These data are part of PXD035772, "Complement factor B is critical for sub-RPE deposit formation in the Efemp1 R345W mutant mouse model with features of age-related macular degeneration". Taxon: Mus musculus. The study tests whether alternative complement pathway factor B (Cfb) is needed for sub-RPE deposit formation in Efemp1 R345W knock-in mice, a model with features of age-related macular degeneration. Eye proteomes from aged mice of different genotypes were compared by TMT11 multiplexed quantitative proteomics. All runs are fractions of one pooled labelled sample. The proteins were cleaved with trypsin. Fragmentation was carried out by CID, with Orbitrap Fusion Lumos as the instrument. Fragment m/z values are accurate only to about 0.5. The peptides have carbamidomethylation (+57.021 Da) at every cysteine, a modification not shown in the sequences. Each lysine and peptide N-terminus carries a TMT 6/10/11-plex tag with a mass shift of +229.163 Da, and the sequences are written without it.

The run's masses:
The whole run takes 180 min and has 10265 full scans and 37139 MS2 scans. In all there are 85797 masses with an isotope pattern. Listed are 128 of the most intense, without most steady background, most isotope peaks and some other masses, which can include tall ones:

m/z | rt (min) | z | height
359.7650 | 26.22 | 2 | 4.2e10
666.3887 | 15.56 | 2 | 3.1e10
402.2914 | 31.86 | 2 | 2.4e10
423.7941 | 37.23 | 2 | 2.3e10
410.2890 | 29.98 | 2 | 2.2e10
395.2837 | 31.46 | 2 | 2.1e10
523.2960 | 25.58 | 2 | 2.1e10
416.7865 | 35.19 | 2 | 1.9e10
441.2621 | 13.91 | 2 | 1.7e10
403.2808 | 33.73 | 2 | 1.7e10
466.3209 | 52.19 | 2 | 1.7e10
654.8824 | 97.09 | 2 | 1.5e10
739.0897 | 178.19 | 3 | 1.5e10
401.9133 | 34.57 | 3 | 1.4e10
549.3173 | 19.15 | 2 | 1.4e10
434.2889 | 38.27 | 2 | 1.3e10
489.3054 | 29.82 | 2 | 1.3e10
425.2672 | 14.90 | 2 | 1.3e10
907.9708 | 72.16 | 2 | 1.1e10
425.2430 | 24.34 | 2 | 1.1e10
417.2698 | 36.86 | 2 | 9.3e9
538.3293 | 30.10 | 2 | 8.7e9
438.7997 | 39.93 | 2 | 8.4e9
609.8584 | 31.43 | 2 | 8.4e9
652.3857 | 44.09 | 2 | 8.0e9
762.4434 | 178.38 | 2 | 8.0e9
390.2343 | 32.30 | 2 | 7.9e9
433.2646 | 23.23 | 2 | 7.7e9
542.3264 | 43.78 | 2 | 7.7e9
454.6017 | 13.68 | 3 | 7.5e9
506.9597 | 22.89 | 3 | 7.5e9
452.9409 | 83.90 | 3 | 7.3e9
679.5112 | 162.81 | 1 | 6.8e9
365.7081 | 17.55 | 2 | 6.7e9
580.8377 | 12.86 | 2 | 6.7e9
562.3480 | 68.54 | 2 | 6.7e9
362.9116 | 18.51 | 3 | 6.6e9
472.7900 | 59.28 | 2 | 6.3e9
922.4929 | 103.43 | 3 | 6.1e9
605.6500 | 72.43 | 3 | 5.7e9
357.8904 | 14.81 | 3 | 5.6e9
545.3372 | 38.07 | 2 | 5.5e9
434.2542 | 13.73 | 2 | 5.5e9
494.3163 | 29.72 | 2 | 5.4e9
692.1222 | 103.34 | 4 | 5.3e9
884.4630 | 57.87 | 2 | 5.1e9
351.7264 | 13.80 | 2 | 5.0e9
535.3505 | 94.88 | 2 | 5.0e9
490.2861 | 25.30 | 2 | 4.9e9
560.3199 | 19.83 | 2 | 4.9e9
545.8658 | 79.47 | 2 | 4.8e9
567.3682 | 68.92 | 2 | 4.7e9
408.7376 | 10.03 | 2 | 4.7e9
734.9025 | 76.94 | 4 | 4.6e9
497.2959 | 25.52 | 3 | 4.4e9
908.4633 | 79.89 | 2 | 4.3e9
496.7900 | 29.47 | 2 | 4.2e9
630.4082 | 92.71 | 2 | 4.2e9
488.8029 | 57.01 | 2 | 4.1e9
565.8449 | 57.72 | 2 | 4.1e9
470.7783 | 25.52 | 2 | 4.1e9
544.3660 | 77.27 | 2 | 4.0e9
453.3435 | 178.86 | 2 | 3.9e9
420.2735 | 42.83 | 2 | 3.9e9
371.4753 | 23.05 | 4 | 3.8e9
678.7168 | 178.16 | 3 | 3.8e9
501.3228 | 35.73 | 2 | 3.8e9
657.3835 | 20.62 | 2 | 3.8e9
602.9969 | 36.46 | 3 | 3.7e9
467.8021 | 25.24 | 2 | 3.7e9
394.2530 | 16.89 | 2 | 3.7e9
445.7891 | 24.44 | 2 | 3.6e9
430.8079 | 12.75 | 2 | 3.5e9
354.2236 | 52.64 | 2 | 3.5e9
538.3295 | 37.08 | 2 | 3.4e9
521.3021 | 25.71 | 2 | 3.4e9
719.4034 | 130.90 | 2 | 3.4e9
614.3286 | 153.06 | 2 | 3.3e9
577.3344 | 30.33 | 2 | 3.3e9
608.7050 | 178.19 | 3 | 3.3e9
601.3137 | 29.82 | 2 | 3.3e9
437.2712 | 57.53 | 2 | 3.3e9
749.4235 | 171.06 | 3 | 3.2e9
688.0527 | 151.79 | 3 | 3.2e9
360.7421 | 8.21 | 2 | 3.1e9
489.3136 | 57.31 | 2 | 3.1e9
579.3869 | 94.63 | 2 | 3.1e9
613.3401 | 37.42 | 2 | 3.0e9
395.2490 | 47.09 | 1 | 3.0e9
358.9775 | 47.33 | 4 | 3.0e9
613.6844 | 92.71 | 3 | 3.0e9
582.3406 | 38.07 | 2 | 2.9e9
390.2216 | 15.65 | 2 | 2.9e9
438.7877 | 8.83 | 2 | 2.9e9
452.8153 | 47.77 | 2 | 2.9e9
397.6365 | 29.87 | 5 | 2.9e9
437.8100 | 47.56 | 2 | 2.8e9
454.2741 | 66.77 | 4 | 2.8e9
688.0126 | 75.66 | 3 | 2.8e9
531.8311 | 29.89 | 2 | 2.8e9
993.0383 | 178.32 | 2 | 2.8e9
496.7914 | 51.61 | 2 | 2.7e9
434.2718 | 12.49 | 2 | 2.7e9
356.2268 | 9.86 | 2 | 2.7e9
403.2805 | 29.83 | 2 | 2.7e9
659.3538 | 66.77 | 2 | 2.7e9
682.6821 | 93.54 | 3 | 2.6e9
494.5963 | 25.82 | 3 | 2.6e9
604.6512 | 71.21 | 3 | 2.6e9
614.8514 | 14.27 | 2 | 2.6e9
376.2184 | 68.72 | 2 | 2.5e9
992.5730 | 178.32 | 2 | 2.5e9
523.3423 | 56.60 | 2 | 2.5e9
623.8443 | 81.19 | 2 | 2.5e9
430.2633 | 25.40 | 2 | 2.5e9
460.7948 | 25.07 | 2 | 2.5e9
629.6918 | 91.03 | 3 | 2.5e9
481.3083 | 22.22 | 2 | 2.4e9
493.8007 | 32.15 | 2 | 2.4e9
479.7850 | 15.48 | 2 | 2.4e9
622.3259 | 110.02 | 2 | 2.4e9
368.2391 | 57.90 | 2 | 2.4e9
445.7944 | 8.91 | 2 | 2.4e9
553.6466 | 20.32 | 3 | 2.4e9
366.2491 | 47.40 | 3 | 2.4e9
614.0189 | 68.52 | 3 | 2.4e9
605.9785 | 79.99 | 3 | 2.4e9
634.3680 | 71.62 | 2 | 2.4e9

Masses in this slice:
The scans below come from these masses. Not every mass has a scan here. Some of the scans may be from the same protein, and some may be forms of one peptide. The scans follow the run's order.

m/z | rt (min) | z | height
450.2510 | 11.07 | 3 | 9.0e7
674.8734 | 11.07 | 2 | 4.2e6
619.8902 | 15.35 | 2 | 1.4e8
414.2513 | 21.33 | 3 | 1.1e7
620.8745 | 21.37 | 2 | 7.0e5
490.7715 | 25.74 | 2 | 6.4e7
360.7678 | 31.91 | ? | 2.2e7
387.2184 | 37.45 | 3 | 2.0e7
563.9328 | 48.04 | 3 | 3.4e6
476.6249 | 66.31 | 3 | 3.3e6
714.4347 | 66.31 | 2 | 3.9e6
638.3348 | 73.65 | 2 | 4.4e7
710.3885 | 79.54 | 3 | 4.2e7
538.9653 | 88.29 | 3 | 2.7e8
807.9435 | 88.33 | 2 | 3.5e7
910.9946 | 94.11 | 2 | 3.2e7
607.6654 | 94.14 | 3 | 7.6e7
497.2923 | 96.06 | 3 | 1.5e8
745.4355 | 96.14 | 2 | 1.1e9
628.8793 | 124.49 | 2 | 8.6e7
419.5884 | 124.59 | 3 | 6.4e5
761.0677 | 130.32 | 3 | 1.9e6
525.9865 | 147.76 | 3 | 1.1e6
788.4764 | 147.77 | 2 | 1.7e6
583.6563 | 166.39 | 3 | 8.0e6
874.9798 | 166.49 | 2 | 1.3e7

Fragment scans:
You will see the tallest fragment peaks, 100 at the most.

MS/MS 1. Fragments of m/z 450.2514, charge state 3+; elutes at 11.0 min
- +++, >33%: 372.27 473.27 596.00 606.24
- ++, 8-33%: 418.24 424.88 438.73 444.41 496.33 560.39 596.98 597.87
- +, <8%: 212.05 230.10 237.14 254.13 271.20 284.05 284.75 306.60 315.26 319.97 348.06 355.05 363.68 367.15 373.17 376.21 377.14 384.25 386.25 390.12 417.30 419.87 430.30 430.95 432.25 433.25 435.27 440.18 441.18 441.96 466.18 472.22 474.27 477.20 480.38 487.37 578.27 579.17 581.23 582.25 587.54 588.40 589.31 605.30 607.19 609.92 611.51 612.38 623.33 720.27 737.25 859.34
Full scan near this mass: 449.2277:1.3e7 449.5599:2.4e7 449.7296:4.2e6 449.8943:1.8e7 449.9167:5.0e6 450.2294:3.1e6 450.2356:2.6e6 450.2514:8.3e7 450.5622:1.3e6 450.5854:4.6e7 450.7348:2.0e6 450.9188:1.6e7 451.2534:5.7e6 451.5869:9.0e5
Matches:
* CSENRPK | almost certain
From: High mobility group protein B2 (Hmgb2, P30681)
Identified fragments: 376.21 -> y1 | 473.27 -> y2 | 237.14 -> y2(2+) | 372.27 -> y4(2+) | 480.38 -> y6(2+) | 390.12 -> b1 | 477.20 -> b2 | 606.24 -> b3 | 720.27 -> b4 | 438.73 -> b5(2+) | 487.37 -> b6(2+) | 578.27 -> a3 | 444.41 -> p-H2O(3+) | 377.14 -> y1 13C | 474.27 -> y2 13C | 607.19 -> b3 13C

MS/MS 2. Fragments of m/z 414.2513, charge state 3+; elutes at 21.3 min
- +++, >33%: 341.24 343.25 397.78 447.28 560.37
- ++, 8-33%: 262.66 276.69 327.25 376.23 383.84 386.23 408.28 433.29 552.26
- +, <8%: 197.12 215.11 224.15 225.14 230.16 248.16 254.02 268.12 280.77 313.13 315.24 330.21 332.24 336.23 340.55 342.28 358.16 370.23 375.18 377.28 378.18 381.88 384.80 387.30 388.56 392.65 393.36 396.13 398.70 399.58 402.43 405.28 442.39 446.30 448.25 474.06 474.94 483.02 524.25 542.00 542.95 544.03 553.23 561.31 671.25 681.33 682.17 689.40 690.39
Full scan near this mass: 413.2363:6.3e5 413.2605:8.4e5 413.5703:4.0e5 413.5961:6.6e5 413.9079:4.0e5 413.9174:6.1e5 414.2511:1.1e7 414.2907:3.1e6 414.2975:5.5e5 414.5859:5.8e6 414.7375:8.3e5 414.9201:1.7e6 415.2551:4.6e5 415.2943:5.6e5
Matches:
* QGHELAK | almost certain
From: Erbin (Erbin, Q80TH2)
Identified fragments: 376.23 -> y1 | 447.28 -> y2 | 224.15 -> y2(2+) | 560.37 -> y3 | 689.40 -> y4 | 358.16 -> b1 | 552.26 -> b3 | 276.69 -> b3(2+) | 681.33 -> b4 | 341.24 -> b4(2+) | 397.78 -> b5(2+) | 433.29 -> b6(2+) or y6-H2O(2+) | 408.28 -> p-H2O(3+) | 377.28 -> y1 13C | 448.25 -> y2 13C | 553.23 -> b3 13C | 561.31 -> y3 13C | 682.17 -> b4 13C | 690.39 -> y4 13C

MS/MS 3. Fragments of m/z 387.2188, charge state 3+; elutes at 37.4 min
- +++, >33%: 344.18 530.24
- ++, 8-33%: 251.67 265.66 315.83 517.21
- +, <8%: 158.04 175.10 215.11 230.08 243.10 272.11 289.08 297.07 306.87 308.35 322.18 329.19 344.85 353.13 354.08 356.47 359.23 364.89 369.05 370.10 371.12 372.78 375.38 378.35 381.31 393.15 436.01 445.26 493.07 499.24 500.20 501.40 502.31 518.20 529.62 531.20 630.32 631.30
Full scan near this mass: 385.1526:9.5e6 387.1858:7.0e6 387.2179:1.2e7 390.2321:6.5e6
Matches:
* YHIEVNR | almost certain
From: 116 kDa U5 small nuclear ribonucleoprotein component (Eftud2, O08810)
Identified fragments: 175.10 -> y1 | 289.08 -> y2 | 517.21 -> y4 | 630.32 -> y5 | 315.83 -> y5(2+) | 393.15 -> b1 | 530.24 -> b2 | 265.66 -> b2(2+) | 322.18 -> b3(2+) | 371.12 -> y3-NH3 | 499.24 -> y4-H2O | 502.31 -> a2 | 518.20 -> y4 13C | 531.20 -> b2 13C | 631.30 -> y5 13C

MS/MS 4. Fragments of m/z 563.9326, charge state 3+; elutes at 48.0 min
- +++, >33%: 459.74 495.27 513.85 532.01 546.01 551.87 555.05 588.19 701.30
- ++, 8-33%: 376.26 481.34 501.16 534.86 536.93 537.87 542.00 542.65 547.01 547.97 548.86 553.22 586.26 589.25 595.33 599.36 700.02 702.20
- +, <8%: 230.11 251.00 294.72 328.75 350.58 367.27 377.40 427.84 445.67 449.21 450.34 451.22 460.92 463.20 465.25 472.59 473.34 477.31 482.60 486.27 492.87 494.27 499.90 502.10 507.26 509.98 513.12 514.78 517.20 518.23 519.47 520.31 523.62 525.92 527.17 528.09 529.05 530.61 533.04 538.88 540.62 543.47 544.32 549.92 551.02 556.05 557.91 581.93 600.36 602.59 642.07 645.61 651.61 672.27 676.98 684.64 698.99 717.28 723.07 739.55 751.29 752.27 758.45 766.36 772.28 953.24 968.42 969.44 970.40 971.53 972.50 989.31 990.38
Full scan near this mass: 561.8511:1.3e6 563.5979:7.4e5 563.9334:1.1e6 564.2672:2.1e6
Matches:
* HGEM(+15.99)W(+31.99)AISPNDR | highly likely
From: Erbin (Erbin, Q80TH2)
Identified fragments: 501.16 -> y4 | 588.19 -> y5 | 701.30 -> y6 | 772.28 -> y7 | 553.22 -> b3 | 459.74 -> b5(2+) | 989.31 -> b6 | 495.27 -> b6(2+) | 551.87 -> b7(2+) | 595.33 -> b8(2+) | 542.65 -> b7-H2O(2+) | 586.26 -> b8-H2O(2+) | 502.10 -> y4 13C | 589.25 -> y5 13C | 702.20 -> y6 13C

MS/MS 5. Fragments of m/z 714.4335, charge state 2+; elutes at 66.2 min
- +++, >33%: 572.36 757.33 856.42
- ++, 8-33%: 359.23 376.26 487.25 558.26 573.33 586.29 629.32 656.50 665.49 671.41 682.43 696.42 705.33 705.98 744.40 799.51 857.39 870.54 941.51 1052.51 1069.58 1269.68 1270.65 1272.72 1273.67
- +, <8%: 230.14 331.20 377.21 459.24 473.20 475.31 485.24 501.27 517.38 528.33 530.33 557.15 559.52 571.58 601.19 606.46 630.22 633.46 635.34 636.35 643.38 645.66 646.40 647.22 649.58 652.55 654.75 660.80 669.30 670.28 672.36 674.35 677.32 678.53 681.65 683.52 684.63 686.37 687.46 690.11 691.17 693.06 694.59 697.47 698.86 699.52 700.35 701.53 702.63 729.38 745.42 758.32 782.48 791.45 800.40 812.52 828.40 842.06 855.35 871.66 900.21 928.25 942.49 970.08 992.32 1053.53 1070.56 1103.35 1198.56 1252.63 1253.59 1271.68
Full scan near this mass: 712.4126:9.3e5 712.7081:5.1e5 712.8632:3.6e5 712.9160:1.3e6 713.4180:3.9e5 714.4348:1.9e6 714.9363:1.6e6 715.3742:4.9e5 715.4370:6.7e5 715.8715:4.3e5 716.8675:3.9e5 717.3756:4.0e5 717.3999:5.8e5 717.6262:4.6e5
Matches:
* EQAAQVPVK | almost certain
From: Protein PRRC2B (Prrc2b, Q7TPM1)
Identified fragments: 376.26 -> y1 | 475.31 -> y2 | 572.36 -> y3 | 671.41 -> y4 | 799.51 -> y5 | 870.54 -> y6 | 941.51 -> y7 | 1069.58 -> y8 | 487.25 -> b2 | 558.26 -> b3 | 629.32 -> b4 | 757.33 -> b5 | 856.42 -> b6 | 1052.51 -> b8 | 782.48 -> y5-NH3 | 331.20 -> a1 | 459.24 -> a2 | 530.33 -> a3 | 729.38 -> a5 | 828.40 -> a6 | 359.23 -> b1 or y1-NH3 | 705.33 -> p-H2O(2+) | 377.21 -> y1 13C | 573.33 -> y3 13C | 630.22 -> b4 13C | 672.36 -> y4 13C | 758.32 -> b5 13C | 800.40 -> y5 13C | 857.39 -> b6 13C | 871.66 -> y6 13C | 942.49 -> y7 13C | 1053.53 -> b8 13C | 1070.56 -> y8 13C

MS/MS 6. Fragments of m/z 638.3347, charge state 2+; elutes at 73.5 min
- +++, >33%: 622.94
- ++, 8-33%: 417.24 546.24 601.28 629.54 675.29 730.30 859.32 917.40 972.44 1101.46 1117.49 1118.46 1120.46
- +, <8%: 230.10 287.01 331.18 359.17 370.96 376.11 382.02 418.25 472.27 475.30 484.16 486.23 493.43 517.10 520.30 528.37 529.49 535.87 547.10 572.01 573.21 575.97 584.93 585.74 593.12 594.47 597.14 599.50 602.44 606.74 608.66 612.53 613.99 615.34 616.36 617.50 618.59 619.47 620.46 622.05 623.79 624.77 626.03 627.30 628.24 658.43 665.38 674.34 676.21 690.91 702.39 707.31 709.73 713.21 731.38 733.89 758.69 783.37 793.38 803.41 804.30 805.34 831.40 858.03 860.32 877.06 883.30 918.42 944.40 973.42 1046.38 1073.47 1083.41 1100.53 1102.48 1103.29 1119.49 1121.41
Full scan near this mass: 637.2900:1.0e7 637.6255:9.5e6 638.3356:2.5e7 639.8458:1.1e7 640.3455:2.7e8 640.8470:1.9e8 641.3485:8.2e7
Matches:
* ELEEEIER | almost certain
From: Periplakin (Ppl, Q9R269)
Identified fragments: 417.24 -> y3 | 546.24 -> y4 | 675.29 -> y5 | 804.30 -> y6 | 917.40 -> y7 | 359.17 -> b1 | 472.27 -> b2 | 601.28 -> b3 | 730.30 -> b4 | 859.32 -> b5 | 972.44 -> b6 | 1101.46 -> b7 | 287.01 -> y2-NH3 | 331.18 -> a1 | 573.21 -> a3 | 702.39 -> a4 | 629.54 -> p-H2O(2+) | 418.25 -> y3 13C | 547.10 -> y4 13C | 602.44 -> b3 13C | 676.21 -> y5 13C | 731.38 -> b4 13C | 805.34 -> y6 13C | 860.32 -> b5 13C | 918.42 -> y7 13C | 973.42 -> b6 13C | 1102.48 -> b7 13C

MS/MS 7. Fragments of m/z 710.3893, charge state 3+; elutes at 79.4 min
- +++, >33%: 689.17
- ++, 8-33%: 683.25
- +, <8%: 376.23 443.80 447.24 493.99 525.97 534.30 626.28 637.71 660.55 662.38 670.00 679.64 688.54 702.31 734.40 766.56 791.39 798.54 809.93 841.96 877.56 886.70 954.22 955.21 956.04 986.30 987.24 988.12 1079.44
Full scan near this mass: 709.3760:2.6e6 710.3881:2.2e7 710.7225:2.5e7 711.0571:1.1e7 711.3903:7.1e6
Matches:
* KLGEM(+15.99)W(+31.99)SEQSAK | highly likely
From: High mobility group protein B2 (Hmgb2, P30681)
Identified fragments: 534.30 -> y3 | 662.38 -> y4 | 734.40 -> b8(2+) | 798.54 -> b9(2+) | 683.25 -> b2-NH3

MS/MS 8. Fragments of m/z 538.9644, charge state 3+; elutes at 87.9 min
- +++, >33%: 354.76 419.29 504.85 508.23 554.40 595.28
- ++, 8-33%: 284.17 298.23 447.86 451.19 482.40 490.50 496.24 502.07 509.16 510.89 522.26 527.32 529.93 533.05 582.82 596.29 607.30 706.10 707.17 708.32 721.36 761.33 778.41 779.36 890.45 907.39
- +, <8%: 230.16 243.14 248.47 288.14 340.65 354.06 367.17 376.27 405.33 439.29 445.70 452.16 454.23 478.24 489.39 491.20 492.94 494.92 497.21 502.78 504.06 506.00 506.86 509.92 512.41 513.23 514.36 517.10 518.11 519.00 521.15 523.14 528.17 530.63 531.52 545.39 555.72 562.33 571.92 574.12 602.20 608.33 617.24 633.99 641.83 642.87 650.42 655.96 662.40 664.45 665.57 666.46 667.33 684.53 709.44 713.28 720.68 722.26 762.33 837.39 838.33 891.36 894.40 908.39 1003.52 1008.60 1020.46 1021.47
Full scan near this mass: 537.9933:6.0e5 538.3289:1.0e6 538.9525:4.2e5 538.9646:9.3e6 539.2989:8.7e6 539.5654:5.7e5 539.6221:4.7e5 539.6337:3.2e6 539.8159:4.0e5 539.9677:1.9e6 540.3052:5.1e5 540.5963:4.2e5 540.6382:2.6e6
Matches:
* HEVLEGNVGYLR | almost certain
From: Retinol-binding protein 3 (Rbp3, P49194)
Identified fragments: 288.14 -> y2 | 451.19 -> y3 | 508.23 -> y4 | 607.30 -> y5 | 721.36 -> y6 | 778.41 -> y7 | 907.39 -> y8 | 454.23 -> y8(2+) | 1020.46 -> y9 | 510.89 -> y9(2+) | 367.17 -> b1 | 496.24 -> b2 | 595.28 -> b3 | 298.23 -> b3(2+) | 708.32 -> b4 | 354.76 -> b4(2+) | 837.39 -> b5 | 419.29 -> b5(2+) | 894.40 -> b6 | 447.86 -> b6(2+) | 504.85 -> b7(2+) | 554.40 -> b8(2+) | 582.82 -> b9(2+) | 761.33 -> y7-NH3 | 478.24 -> b2-H2O | 533.05 -> p-H2O(3+) | 452.16 -> y3 13C | 497.21 -> b2 13C | 509.16 -> y4 13C | 596.29 -> b3 13C | 608.33 -> y5 13C | 709.44 -> b4 13C | 722.26 -> y6 13C | 762.33 -> y7-NH3 13C | 779.36 -> y7 13C | 838.33 -> b5 13C | 908.39 -> y8 13C | 1021.47 -> y9 13C

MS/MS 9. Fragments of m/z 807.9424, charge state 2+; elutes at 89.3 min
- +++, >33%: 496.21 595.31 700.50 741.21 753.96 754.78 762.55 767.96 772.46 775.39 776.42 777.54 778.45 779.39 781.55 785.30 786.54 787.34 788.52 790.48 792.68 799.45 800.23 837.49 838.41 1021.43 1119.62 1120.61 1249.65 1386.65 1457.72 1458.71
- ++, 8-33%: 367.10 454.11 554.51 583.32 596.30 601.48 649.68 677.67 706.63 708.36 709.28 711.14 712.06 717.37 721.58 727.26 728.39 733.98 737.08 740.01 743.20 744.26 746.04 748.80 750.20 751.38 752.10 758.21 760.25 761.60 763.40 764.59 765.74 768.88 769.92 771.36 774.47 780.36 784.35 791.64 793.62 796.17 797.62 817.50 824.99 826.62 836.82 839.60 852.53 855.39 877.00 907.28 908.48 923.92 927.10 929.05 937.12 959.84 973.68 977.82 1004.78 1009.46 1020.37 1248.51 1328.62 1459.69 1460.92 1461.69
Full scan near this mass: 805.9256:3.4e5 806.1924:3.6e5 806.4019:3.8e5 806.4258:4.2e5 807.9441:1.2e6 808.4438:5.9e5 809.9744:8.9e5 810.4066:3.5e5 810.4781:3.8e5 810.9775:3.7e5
Same neutral mass as scan 8, in a different charge state. Shared peaks include scan 8's b2, b3, b4, b5, y6, y7, y8 and y9.
Matches:
* HEVLEGNVGYLR | highly likely
From: Retinol-binding protein 3 (Rbp3, P49194)
Identified fragments: 721.58 -> y6 | 778.45 -> y7 | 907.28 -> y8 | 1020.37 -> y9 | 1119.62 -> y10 | 1248.51 -> y11 | 367.10 -> b1 | 496.21 -> b2 | 595.31 -> b3 | 708.36 -> b4 | 837.49 -> b5

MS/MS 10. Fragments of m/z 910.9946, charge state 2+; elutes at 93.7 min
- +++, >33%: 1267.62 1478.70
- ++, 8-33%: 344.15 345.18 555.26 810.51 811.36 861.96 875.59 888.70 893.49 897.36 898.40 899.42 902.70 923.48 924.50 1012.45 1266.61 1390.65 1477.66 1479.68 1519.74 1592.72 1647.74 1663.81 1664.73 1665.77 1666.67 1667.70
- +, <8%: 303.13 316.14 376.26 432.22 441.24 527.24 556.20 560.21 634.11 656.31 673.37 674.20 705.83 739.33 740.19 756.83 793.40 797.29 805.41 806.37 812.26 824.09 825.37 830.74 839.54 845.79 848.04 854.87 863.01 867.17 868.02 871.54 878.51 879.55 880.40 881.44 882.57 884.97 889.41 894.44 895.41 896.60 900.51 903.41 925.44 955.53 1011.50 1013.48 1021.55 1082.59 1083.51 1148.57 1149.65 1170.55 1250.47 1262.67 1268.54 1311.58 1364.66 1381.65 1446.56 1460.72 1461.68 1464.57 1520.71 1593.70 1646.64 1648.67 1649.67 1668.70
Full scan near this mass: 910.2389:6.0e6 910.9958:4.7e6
Matches:
* NPNPSALPQLQEQR | almost certain
From: Alpha-2-antiplasmin (Serpinf2, Q61247)
Identified fragments: 303.13 -> y2 | 432.22 -> y3 | 560.21 -> y4 | 673.37 -> y5 | 898.40 -> y7 | 1011.50 -> y8 | 1082.59 -> y9 | 1266.61 -> y11 | 1477.66 -> y13 | 344.15 -> b1 | 441.24 -> b2 | 555.26 -> b3 | 739.33 -> b5 | 810.51 -> b6 | 923.48 -> b7 | 1148.57 -> b9 | 656.31 -> y5-NH3 | 880.40 -> y7-H2O | 881.44 -> y7-NH3 | 1460.72 -> y13-NH3 | 793.40 -> b6-NH3 | 316.14 -> a1 | 527.24 -> a3 | 902.70 -> p-NH3(2+) | 556.20 -> b3 13C | 1461.68 -> y13-NH3 13C

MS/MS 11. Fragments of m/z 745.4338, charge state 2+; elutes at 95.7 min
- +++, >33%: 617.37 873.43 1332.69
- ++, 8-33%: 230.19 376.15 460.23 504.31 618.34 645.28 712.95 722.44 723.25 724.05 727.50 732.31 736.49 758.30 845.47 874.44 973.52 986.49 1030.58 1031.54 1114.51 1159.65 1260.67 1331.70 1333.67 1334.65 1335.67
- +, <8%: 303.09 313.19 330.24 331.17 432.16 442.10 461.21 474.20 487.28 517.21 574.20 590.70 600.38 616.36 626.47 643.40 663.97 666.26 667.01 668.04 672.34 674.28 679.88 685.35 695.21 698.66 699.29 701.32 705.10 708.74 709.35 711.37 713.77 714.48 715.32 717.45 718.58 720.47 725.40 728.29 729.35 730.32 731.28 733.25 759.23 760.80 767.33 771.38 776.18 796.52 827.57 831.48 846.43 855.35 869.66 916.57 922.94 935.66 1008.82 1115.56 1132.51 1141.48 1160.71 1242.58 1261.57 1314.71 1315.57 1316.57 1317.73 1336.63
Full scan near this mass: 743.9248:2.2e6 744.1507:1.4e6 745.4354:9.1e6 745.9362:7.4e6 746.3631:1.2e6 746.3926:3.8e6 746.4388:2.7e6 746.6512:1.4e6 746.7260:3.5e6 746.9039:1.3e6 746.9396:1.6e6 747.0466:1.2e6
Matches:
* TEGGALDLQK | almost certain
From: Retinol-binding protein 3 (Rbp3, P49194)
Identified fragments: 376.15 -> y1 | 504.31 -> y2 | 617.37 -> y3 | 732.31 -> y4 | 845.47 -> y5 | 916.57 -> y6 | 973.52 -> y7 | 1030.58 -> y8 | 1159.65 -> y9 | 331.17 -> b1 | 460.23 -> b2 | 517.21 -> b3 | 574.20 -> b4 | 645.28 -> b5 | 758.30 -> b6 | 873.43 -> b7 | 986.49 -> b8 | 1114.51 -> b9 | 600.38 -> y3-NH3 | 714.48 -> y4-H2O | 855.35 -> b7-H2O | 303.09 -> a1 | 432.16 -> a2 | 736.49 -> p-H2O(2+) | 461.21 -> b2 13C | 618.34 -> y3 13C | 733.25 -> y4 13C | 759.23 -> b6 13C | 846.43 -> y5 13C | 874.44 -> b7 13C | 1031.54 -> y8 13C | 1115.56 -> b9 13C | 1160.71 -> y9 13C

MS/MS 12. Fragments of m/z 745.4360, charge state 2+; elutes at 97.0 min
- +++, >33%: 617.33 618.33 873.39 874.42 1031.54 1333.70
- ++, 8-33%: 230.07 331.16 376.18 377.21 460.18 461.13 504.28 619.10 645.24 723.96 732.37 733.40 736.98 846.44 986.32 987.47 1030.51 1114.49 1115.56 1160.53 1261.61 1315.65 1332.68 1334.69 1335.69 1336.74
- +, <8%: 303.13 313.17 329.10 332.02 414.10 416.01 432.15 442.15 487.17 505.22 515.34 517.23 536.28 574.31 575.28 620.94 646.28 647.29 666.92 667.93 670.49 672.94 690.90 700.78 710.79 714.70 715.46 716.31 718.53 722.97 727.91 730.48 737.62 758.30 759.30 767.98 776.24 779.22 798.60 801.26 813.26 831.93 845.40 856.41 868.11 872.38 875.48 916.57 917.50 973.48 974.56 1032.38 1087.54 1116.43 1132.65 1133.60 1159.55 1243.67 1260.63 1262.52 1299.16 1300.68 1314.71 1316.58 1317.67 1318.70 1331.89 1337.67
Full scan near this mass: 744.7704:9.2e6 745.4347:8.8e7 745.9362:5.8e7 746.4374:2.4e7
Same precursor as scan 11. Shared peaks include that scan's y1, y2, y3, y4, y6, y7, y8 and y9.
Matches:
* TEGGALDLQK | almost certain
From: Retinol-binding protein 3 (Rbp3, P49194)
Identified fragments: 376.18 -> y1 | 504.28 -> y2 | 617.33 -> y3 | 732.37 -> y4 | 916.57 -> y6 | 973.48 -> y7 | 1030.51 -> y8 | 1159.55 -> y9 | 331.16 -> b1 | 460.18 -> b2 | 517.23 -> b3 | 574.31 -> b4 | 645.24 -> b5 | 758.30 -> b6 | 873.39 -> b7 | 986.32 -> b8 | 1114.49 -> b9 | 442.15 -> b2-H2O | 303.13 -> a1 | 432.15 -> a2 | 461.13 -> b2 13C | 646.28 -> b5 13C

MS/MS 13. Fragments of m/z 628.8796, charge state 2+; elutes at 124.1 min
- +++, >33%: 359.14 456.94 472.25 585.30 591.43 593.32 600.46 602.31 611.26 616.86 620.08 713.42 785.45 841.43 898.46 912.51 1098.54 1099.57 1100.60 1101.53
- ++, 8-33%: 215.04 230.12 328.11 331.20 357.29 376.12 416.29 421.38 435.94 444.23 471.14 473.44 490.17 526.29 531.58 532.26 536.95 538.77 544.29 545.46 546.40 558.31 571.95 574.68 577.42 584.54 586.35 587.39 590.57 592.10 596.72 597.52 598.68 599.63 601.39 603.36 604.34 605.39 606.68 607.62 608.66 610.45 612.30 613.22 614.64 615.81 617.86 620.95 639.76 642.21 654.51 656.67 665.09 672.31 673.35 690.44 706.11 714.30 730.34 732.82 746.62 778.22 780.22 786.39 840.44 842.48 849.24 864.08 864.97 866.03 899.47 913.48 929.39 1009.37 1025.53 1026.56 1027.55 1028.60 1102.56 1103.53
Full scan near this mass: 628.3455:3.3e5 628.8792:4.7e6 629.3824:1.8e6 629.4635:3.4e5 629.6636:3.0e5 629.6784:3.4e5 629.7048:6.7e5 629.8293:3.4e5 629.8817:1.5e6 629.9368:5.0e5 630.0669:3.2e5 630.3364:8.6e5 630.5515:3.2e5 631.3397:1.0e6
Matches:
* EILQQALRG | almost certain
From: Retinol-binding protein 3 (Rbp3, P49194)
Identified fragments: 416.29 -> y4 | 544.29 -> y5 | 672.31 -> y6 | 785.45 -> y7 | 898.46 -> y8 | 359.14 -> b1 | 472.25 -> b2 | 585.30 -> b3 | 713.42 -> b4 | 841.43 -> b5 | 912.51 -> b6 | 1025.53 -> b7 | 591.43 -> b8(2+) | 215.04 -> y2-NH3 | 328.11 -> y3-NH3 | 331.20 -> a1 | 444.23 -> a2 | 620.08 -> p-H2O(2+) | 473.44 -> b2 13C | 545.46 -> y5 13C | 586.35 -> b3 13C | 673.35 -> y6 13C | 714.30 -> b4 13C | 786.39 -> y7 13C | 842.48 -> b5 13C | 899.47 -> y8 13C | 913.48 -> b6 13C | 1026.56 -> b7 13C

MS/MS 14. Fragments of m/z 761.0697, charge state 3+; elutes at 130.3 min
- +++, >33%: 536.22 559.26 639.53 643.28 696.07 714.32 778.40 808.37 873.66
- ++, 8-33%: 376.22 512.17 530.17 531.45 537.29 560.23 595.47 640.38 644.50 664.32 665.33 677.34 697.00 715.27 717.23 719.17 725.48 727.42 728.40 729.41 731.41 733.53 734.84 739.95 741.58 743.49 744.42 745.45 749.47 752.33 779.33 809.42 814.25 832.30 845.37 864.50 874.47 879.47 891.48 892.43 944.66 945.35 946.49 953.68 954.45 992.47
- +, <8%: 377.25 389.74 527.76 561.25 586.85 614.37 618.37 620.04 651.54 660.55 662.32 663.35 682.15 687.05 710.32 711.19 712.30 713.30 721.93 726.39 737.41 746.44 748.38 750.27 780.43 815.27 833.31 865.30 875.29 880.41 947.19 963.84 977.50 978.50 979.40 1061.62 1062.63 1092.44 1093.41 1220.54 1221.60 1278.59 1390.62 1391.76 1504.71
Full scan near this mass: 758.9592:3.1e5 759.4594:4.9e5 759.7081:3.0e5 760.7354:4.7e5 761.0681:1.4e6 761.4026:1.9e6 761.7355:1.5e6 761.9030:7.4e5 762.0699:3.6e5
Matches:
* ETVPASYDQGLLNQCK | almost certain
From: Glutathione hydrolase 5 proenzyme (Ggt5, Q9Z2A9)
Identified fragments: 376.22 -> y1 | 536.22 -> y2 | 664.32 -> y3 | 778.40 -> y4 | 389.74 -> y4(2+) | 891.48 -> y5 | 1061.62 -> y7 | 531.45 -> y7(2+) | 595.47 -> y8(2+) | 734.84 -> y10(2+) | 559.26 -> b3 | 727.42 -> b5 | 977.50 -> b7 | 1092.44 -> b8 | 1220.54 -> b9 | 639.53 -> b10(2+) | 1390.62 -> b11 | 696.07 -> b11(2+) | 752.33 -> b12(2+) | 873.66 -> b14(2+) | 725.48 -> y10-H2O(2+) | 743.49 -> b12-H2O(2+) | 864.50 -> b14-H2O(2+) | 944.66 -> b15-H2O(2+) | 953.68 -> b15(2+) or y15-NH3(2+) | 377.25 -> y1 13C | 537.29 -> y2 13C | 560.23 -> b3 13C | 665.33 -> y3 13C | 779.33 -> y4 13C | 892.43 -> y5 13C | 978.50 -> b7 13C | 1093.41 -> b8 13C | 1391.76 -> b11 13C

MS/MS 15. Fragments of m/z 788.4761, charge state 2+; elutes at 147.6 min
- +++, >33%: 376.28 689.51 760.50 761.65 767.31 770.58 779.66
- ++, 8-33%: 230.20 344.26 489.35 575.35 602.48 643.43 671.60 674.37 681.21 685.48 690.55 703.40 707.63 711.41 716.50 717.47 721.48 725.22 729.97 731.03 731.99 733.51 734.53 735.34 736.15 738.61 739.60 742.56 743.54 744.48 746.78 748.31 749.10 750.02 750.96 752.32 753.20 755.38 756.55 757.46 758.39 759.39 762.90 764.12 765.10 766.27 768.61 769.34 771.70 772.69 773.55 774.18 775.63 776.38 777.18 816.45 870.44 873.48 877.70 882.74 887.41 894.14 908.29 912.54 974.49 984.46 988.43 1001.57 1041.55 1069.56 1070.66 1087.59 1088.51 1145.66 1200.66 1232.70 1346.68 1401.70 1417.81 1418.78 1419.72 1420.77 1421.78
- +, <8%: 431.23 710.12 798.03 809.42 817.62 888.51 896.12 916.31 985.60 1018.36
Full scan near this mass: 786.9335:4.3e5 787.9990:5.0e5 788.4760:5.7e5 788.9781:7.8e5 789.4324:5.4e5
Matches:
* NSGSQLASLLK | almost certain
From: NAD(+) hydrolase SARM1 (Sarm1, Q6PDS3)
Identified fragments: 376.28 -> y1 | 489.35 -> y2 | 602.48 -> y3 | 689.51 -> y4 | 760.50 -> y5 | 873.48 -> y6 | 1001.57 -> y7 | 1145.66 -> y9 | 1232.70 -> y10 | 344.26 -> b1 | 431.23 -> b2 | 575.35 -> b4 | 703.40 -> b5 | 816.45 -> b6 | 887.41 -> b7 | 974.49 -> b8 | 1087.59 -> b9 | 1200.66 -> b10 | 870.44 -> b7-NH3 | 1069.56 -> b9-H2O | 779.66 -> p-H2O(2+) | 690.55 -> y4 13C | 817.62 -> b6 13C | 888.51 -> b7 13C | 1070.66 -> b9-H2O 13C | 1088.51 -> b9 13C

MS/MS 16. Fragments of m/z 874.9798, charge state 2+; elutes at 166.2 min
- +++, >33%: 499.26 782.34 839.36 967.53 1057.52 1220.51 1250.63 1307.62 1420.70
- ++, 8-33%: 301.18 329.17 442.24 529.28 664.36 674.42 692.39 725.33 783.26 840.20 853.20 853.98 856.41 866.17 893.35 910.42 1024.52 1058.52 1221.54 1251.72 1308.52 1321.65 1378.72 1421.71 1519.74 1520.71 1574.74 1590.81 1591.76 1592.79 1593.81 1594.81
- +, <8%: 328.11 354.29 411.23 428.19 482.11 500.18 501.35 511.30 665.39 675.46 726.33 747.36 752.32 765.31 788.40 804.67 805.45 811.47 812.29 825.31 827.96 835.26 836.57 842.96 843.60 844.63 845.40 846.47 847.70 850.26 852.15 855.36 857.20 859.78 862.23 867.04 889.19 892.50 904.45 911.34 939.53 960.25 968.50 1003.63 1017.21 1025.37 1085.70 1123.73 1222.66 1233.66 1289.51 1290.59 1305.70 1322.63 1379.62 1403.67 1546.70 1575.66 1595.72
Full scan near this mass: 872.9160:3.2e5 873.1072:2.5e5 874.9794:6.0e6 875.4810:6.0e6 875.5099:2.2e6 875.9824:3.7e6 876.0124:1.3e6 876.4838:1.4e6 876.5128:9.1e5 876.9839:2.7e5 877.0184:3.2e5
Matches:
* VLSYFQGPEAGPVR | almost certain
From: Retinol-binding protein 3 (Rbp3, P49194)
Identified fragments: 428.19 -> y4 | 499.26 -> y5 | 725.33 -> y7 | 782.34 -> y8 | 910.42 -> y9 | 1057.52 -> y10 | 1220.51 -> y11 | 1307.62 -> y12 | 1420.70 -> y13 | 329.17 -> b1 | 442.24 -> b2 | 529.28 -> b3 | 692.39 -> b4 | 839.36 -> b5 | 967.53 -> b6 | 1024.52 -> b7 | 1250.63 -> b9 | 1321.65 -> b10 | 1378.72 -> b11 | 1574.74 -> b13 | 411.23 -> y4-NH3 | 765.31 -> y8-NH3 | 892.50 -> y9-H2O | 893.35 -> y9-NH3 | 1289.51 -> y12-H2O | 1403.67 -> y13-NH3 | 511.30 -> b3-H2O | 674.42 -> b4-H2O | 1233.66 -> b9-NH3 | 301.18 -> a1 | 501.35 -> a3 | 664.36 -> a4 | 811.47 -> a5 | 939.53 -> a6 | 866.17 -> p-H2O(2+) | 500.18 -> y5 13C | 675.46 -> b4-H2O 13C | 726.33 -> y7 13C | 783.26 -> y8 13C | 840.20 -> b5 13C | 911.34 -> y9 13C | 968.50 -> b6 13C | 1025.37 -> b7 13C | 1058.52 -> y10 13C | 1221.54 -> y11 13C | 1251.72 -> b9 13C | 1308.52 -> y12 13C | 1322.63 -> b10 13C | 1379.62 -> b11 13C | 1421.71 -> y13 13C | 1575.66 -> b13 13C

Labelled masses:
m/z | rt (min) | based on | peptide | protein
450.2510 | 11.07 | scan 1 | CSENRPK | Hmgb2
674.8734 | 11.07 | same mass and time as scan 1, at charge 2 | CSENRPK | Hmgb2
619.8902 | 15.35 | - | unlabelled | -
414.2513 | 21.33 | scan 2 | QGHELAK | Erbin
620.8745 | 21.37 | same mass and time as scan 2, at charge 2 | QGHELAK | Erbin
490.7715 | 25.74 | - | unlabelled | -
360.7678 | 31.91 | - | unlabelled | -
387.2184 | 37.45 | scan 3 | YHIEVNR | Eftud2
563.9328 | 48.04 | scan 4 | HGEM(+15.99)W(+31.99)AISPNDR | Erbin
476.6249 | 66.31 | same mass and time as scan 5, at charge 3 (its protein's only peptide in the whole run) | EQAAQVPVK | Prrc2b (rests on one peptide)
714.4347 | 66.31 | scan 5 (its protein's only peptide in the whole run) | EQAAQVPVK | Prrc2b (rests on one peptide)
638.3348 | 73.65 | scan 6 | ELEEEIER | Ppl
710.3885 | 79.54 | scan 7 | KLGEM(+15.99)W(+31.99)SEQSAK | Hmgb2
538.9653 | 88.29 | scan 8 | HEVLEGNVGYLR | Rbp3
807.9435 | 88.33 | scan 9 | HEVLEGNVGYLR | Rbp3
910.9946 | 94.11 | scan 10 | NPNPSALPQLQEQR | Serpinf2
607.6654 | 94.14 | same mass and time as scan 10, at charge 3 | NPNPSALPQLQEQR | Serpinf2
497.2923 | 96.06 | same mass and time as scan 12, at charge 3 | TEGGALDLQK | Rbp3
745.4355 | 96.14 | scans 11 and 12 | TEGGALDLQK | Rbp3
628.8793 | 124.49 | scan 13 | EILQQALRG | Rbp3
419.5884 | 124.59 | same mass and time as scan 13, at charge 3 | EILQQALRG | Rbp3
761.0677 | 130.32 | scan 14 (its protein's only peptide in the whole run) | ETVPASYDQGLLNQCK | Ggt5 (rests on one peptide)
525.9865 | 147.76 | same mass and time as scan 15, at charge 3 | NSGSQLASLLK | Sarm1
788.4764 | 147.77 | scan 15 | NSGSQLASLLK | Sarm1
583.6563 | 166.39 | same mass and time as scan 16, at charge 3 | VLSYFQGPEAGPVR | Rbp3
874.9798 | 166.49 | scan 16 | VLSYFQGPEAGPVR | Rbp3

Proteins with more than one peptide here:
- Scans 1 and 7: 2 peptides of High mobility group protein B2 (Hmgb2, P30681). These scans cover residues 106-112 and 128-139 of its 210 residues.
- Scans 2 and 4: 2 peptides of Erbin (Erbin, Q80TH2). These scans cover residues 1051-1062 and 1303-1309 of its 1402 residues.
- Scans 8, 9, 11, 12, 13 and 16: 4 peptides of Retinol-binding protein 3 (Rbp3, P49194). These scans cover residues 123-134, 259-268, 490-503 and 1226-1234 of its 1234 residues.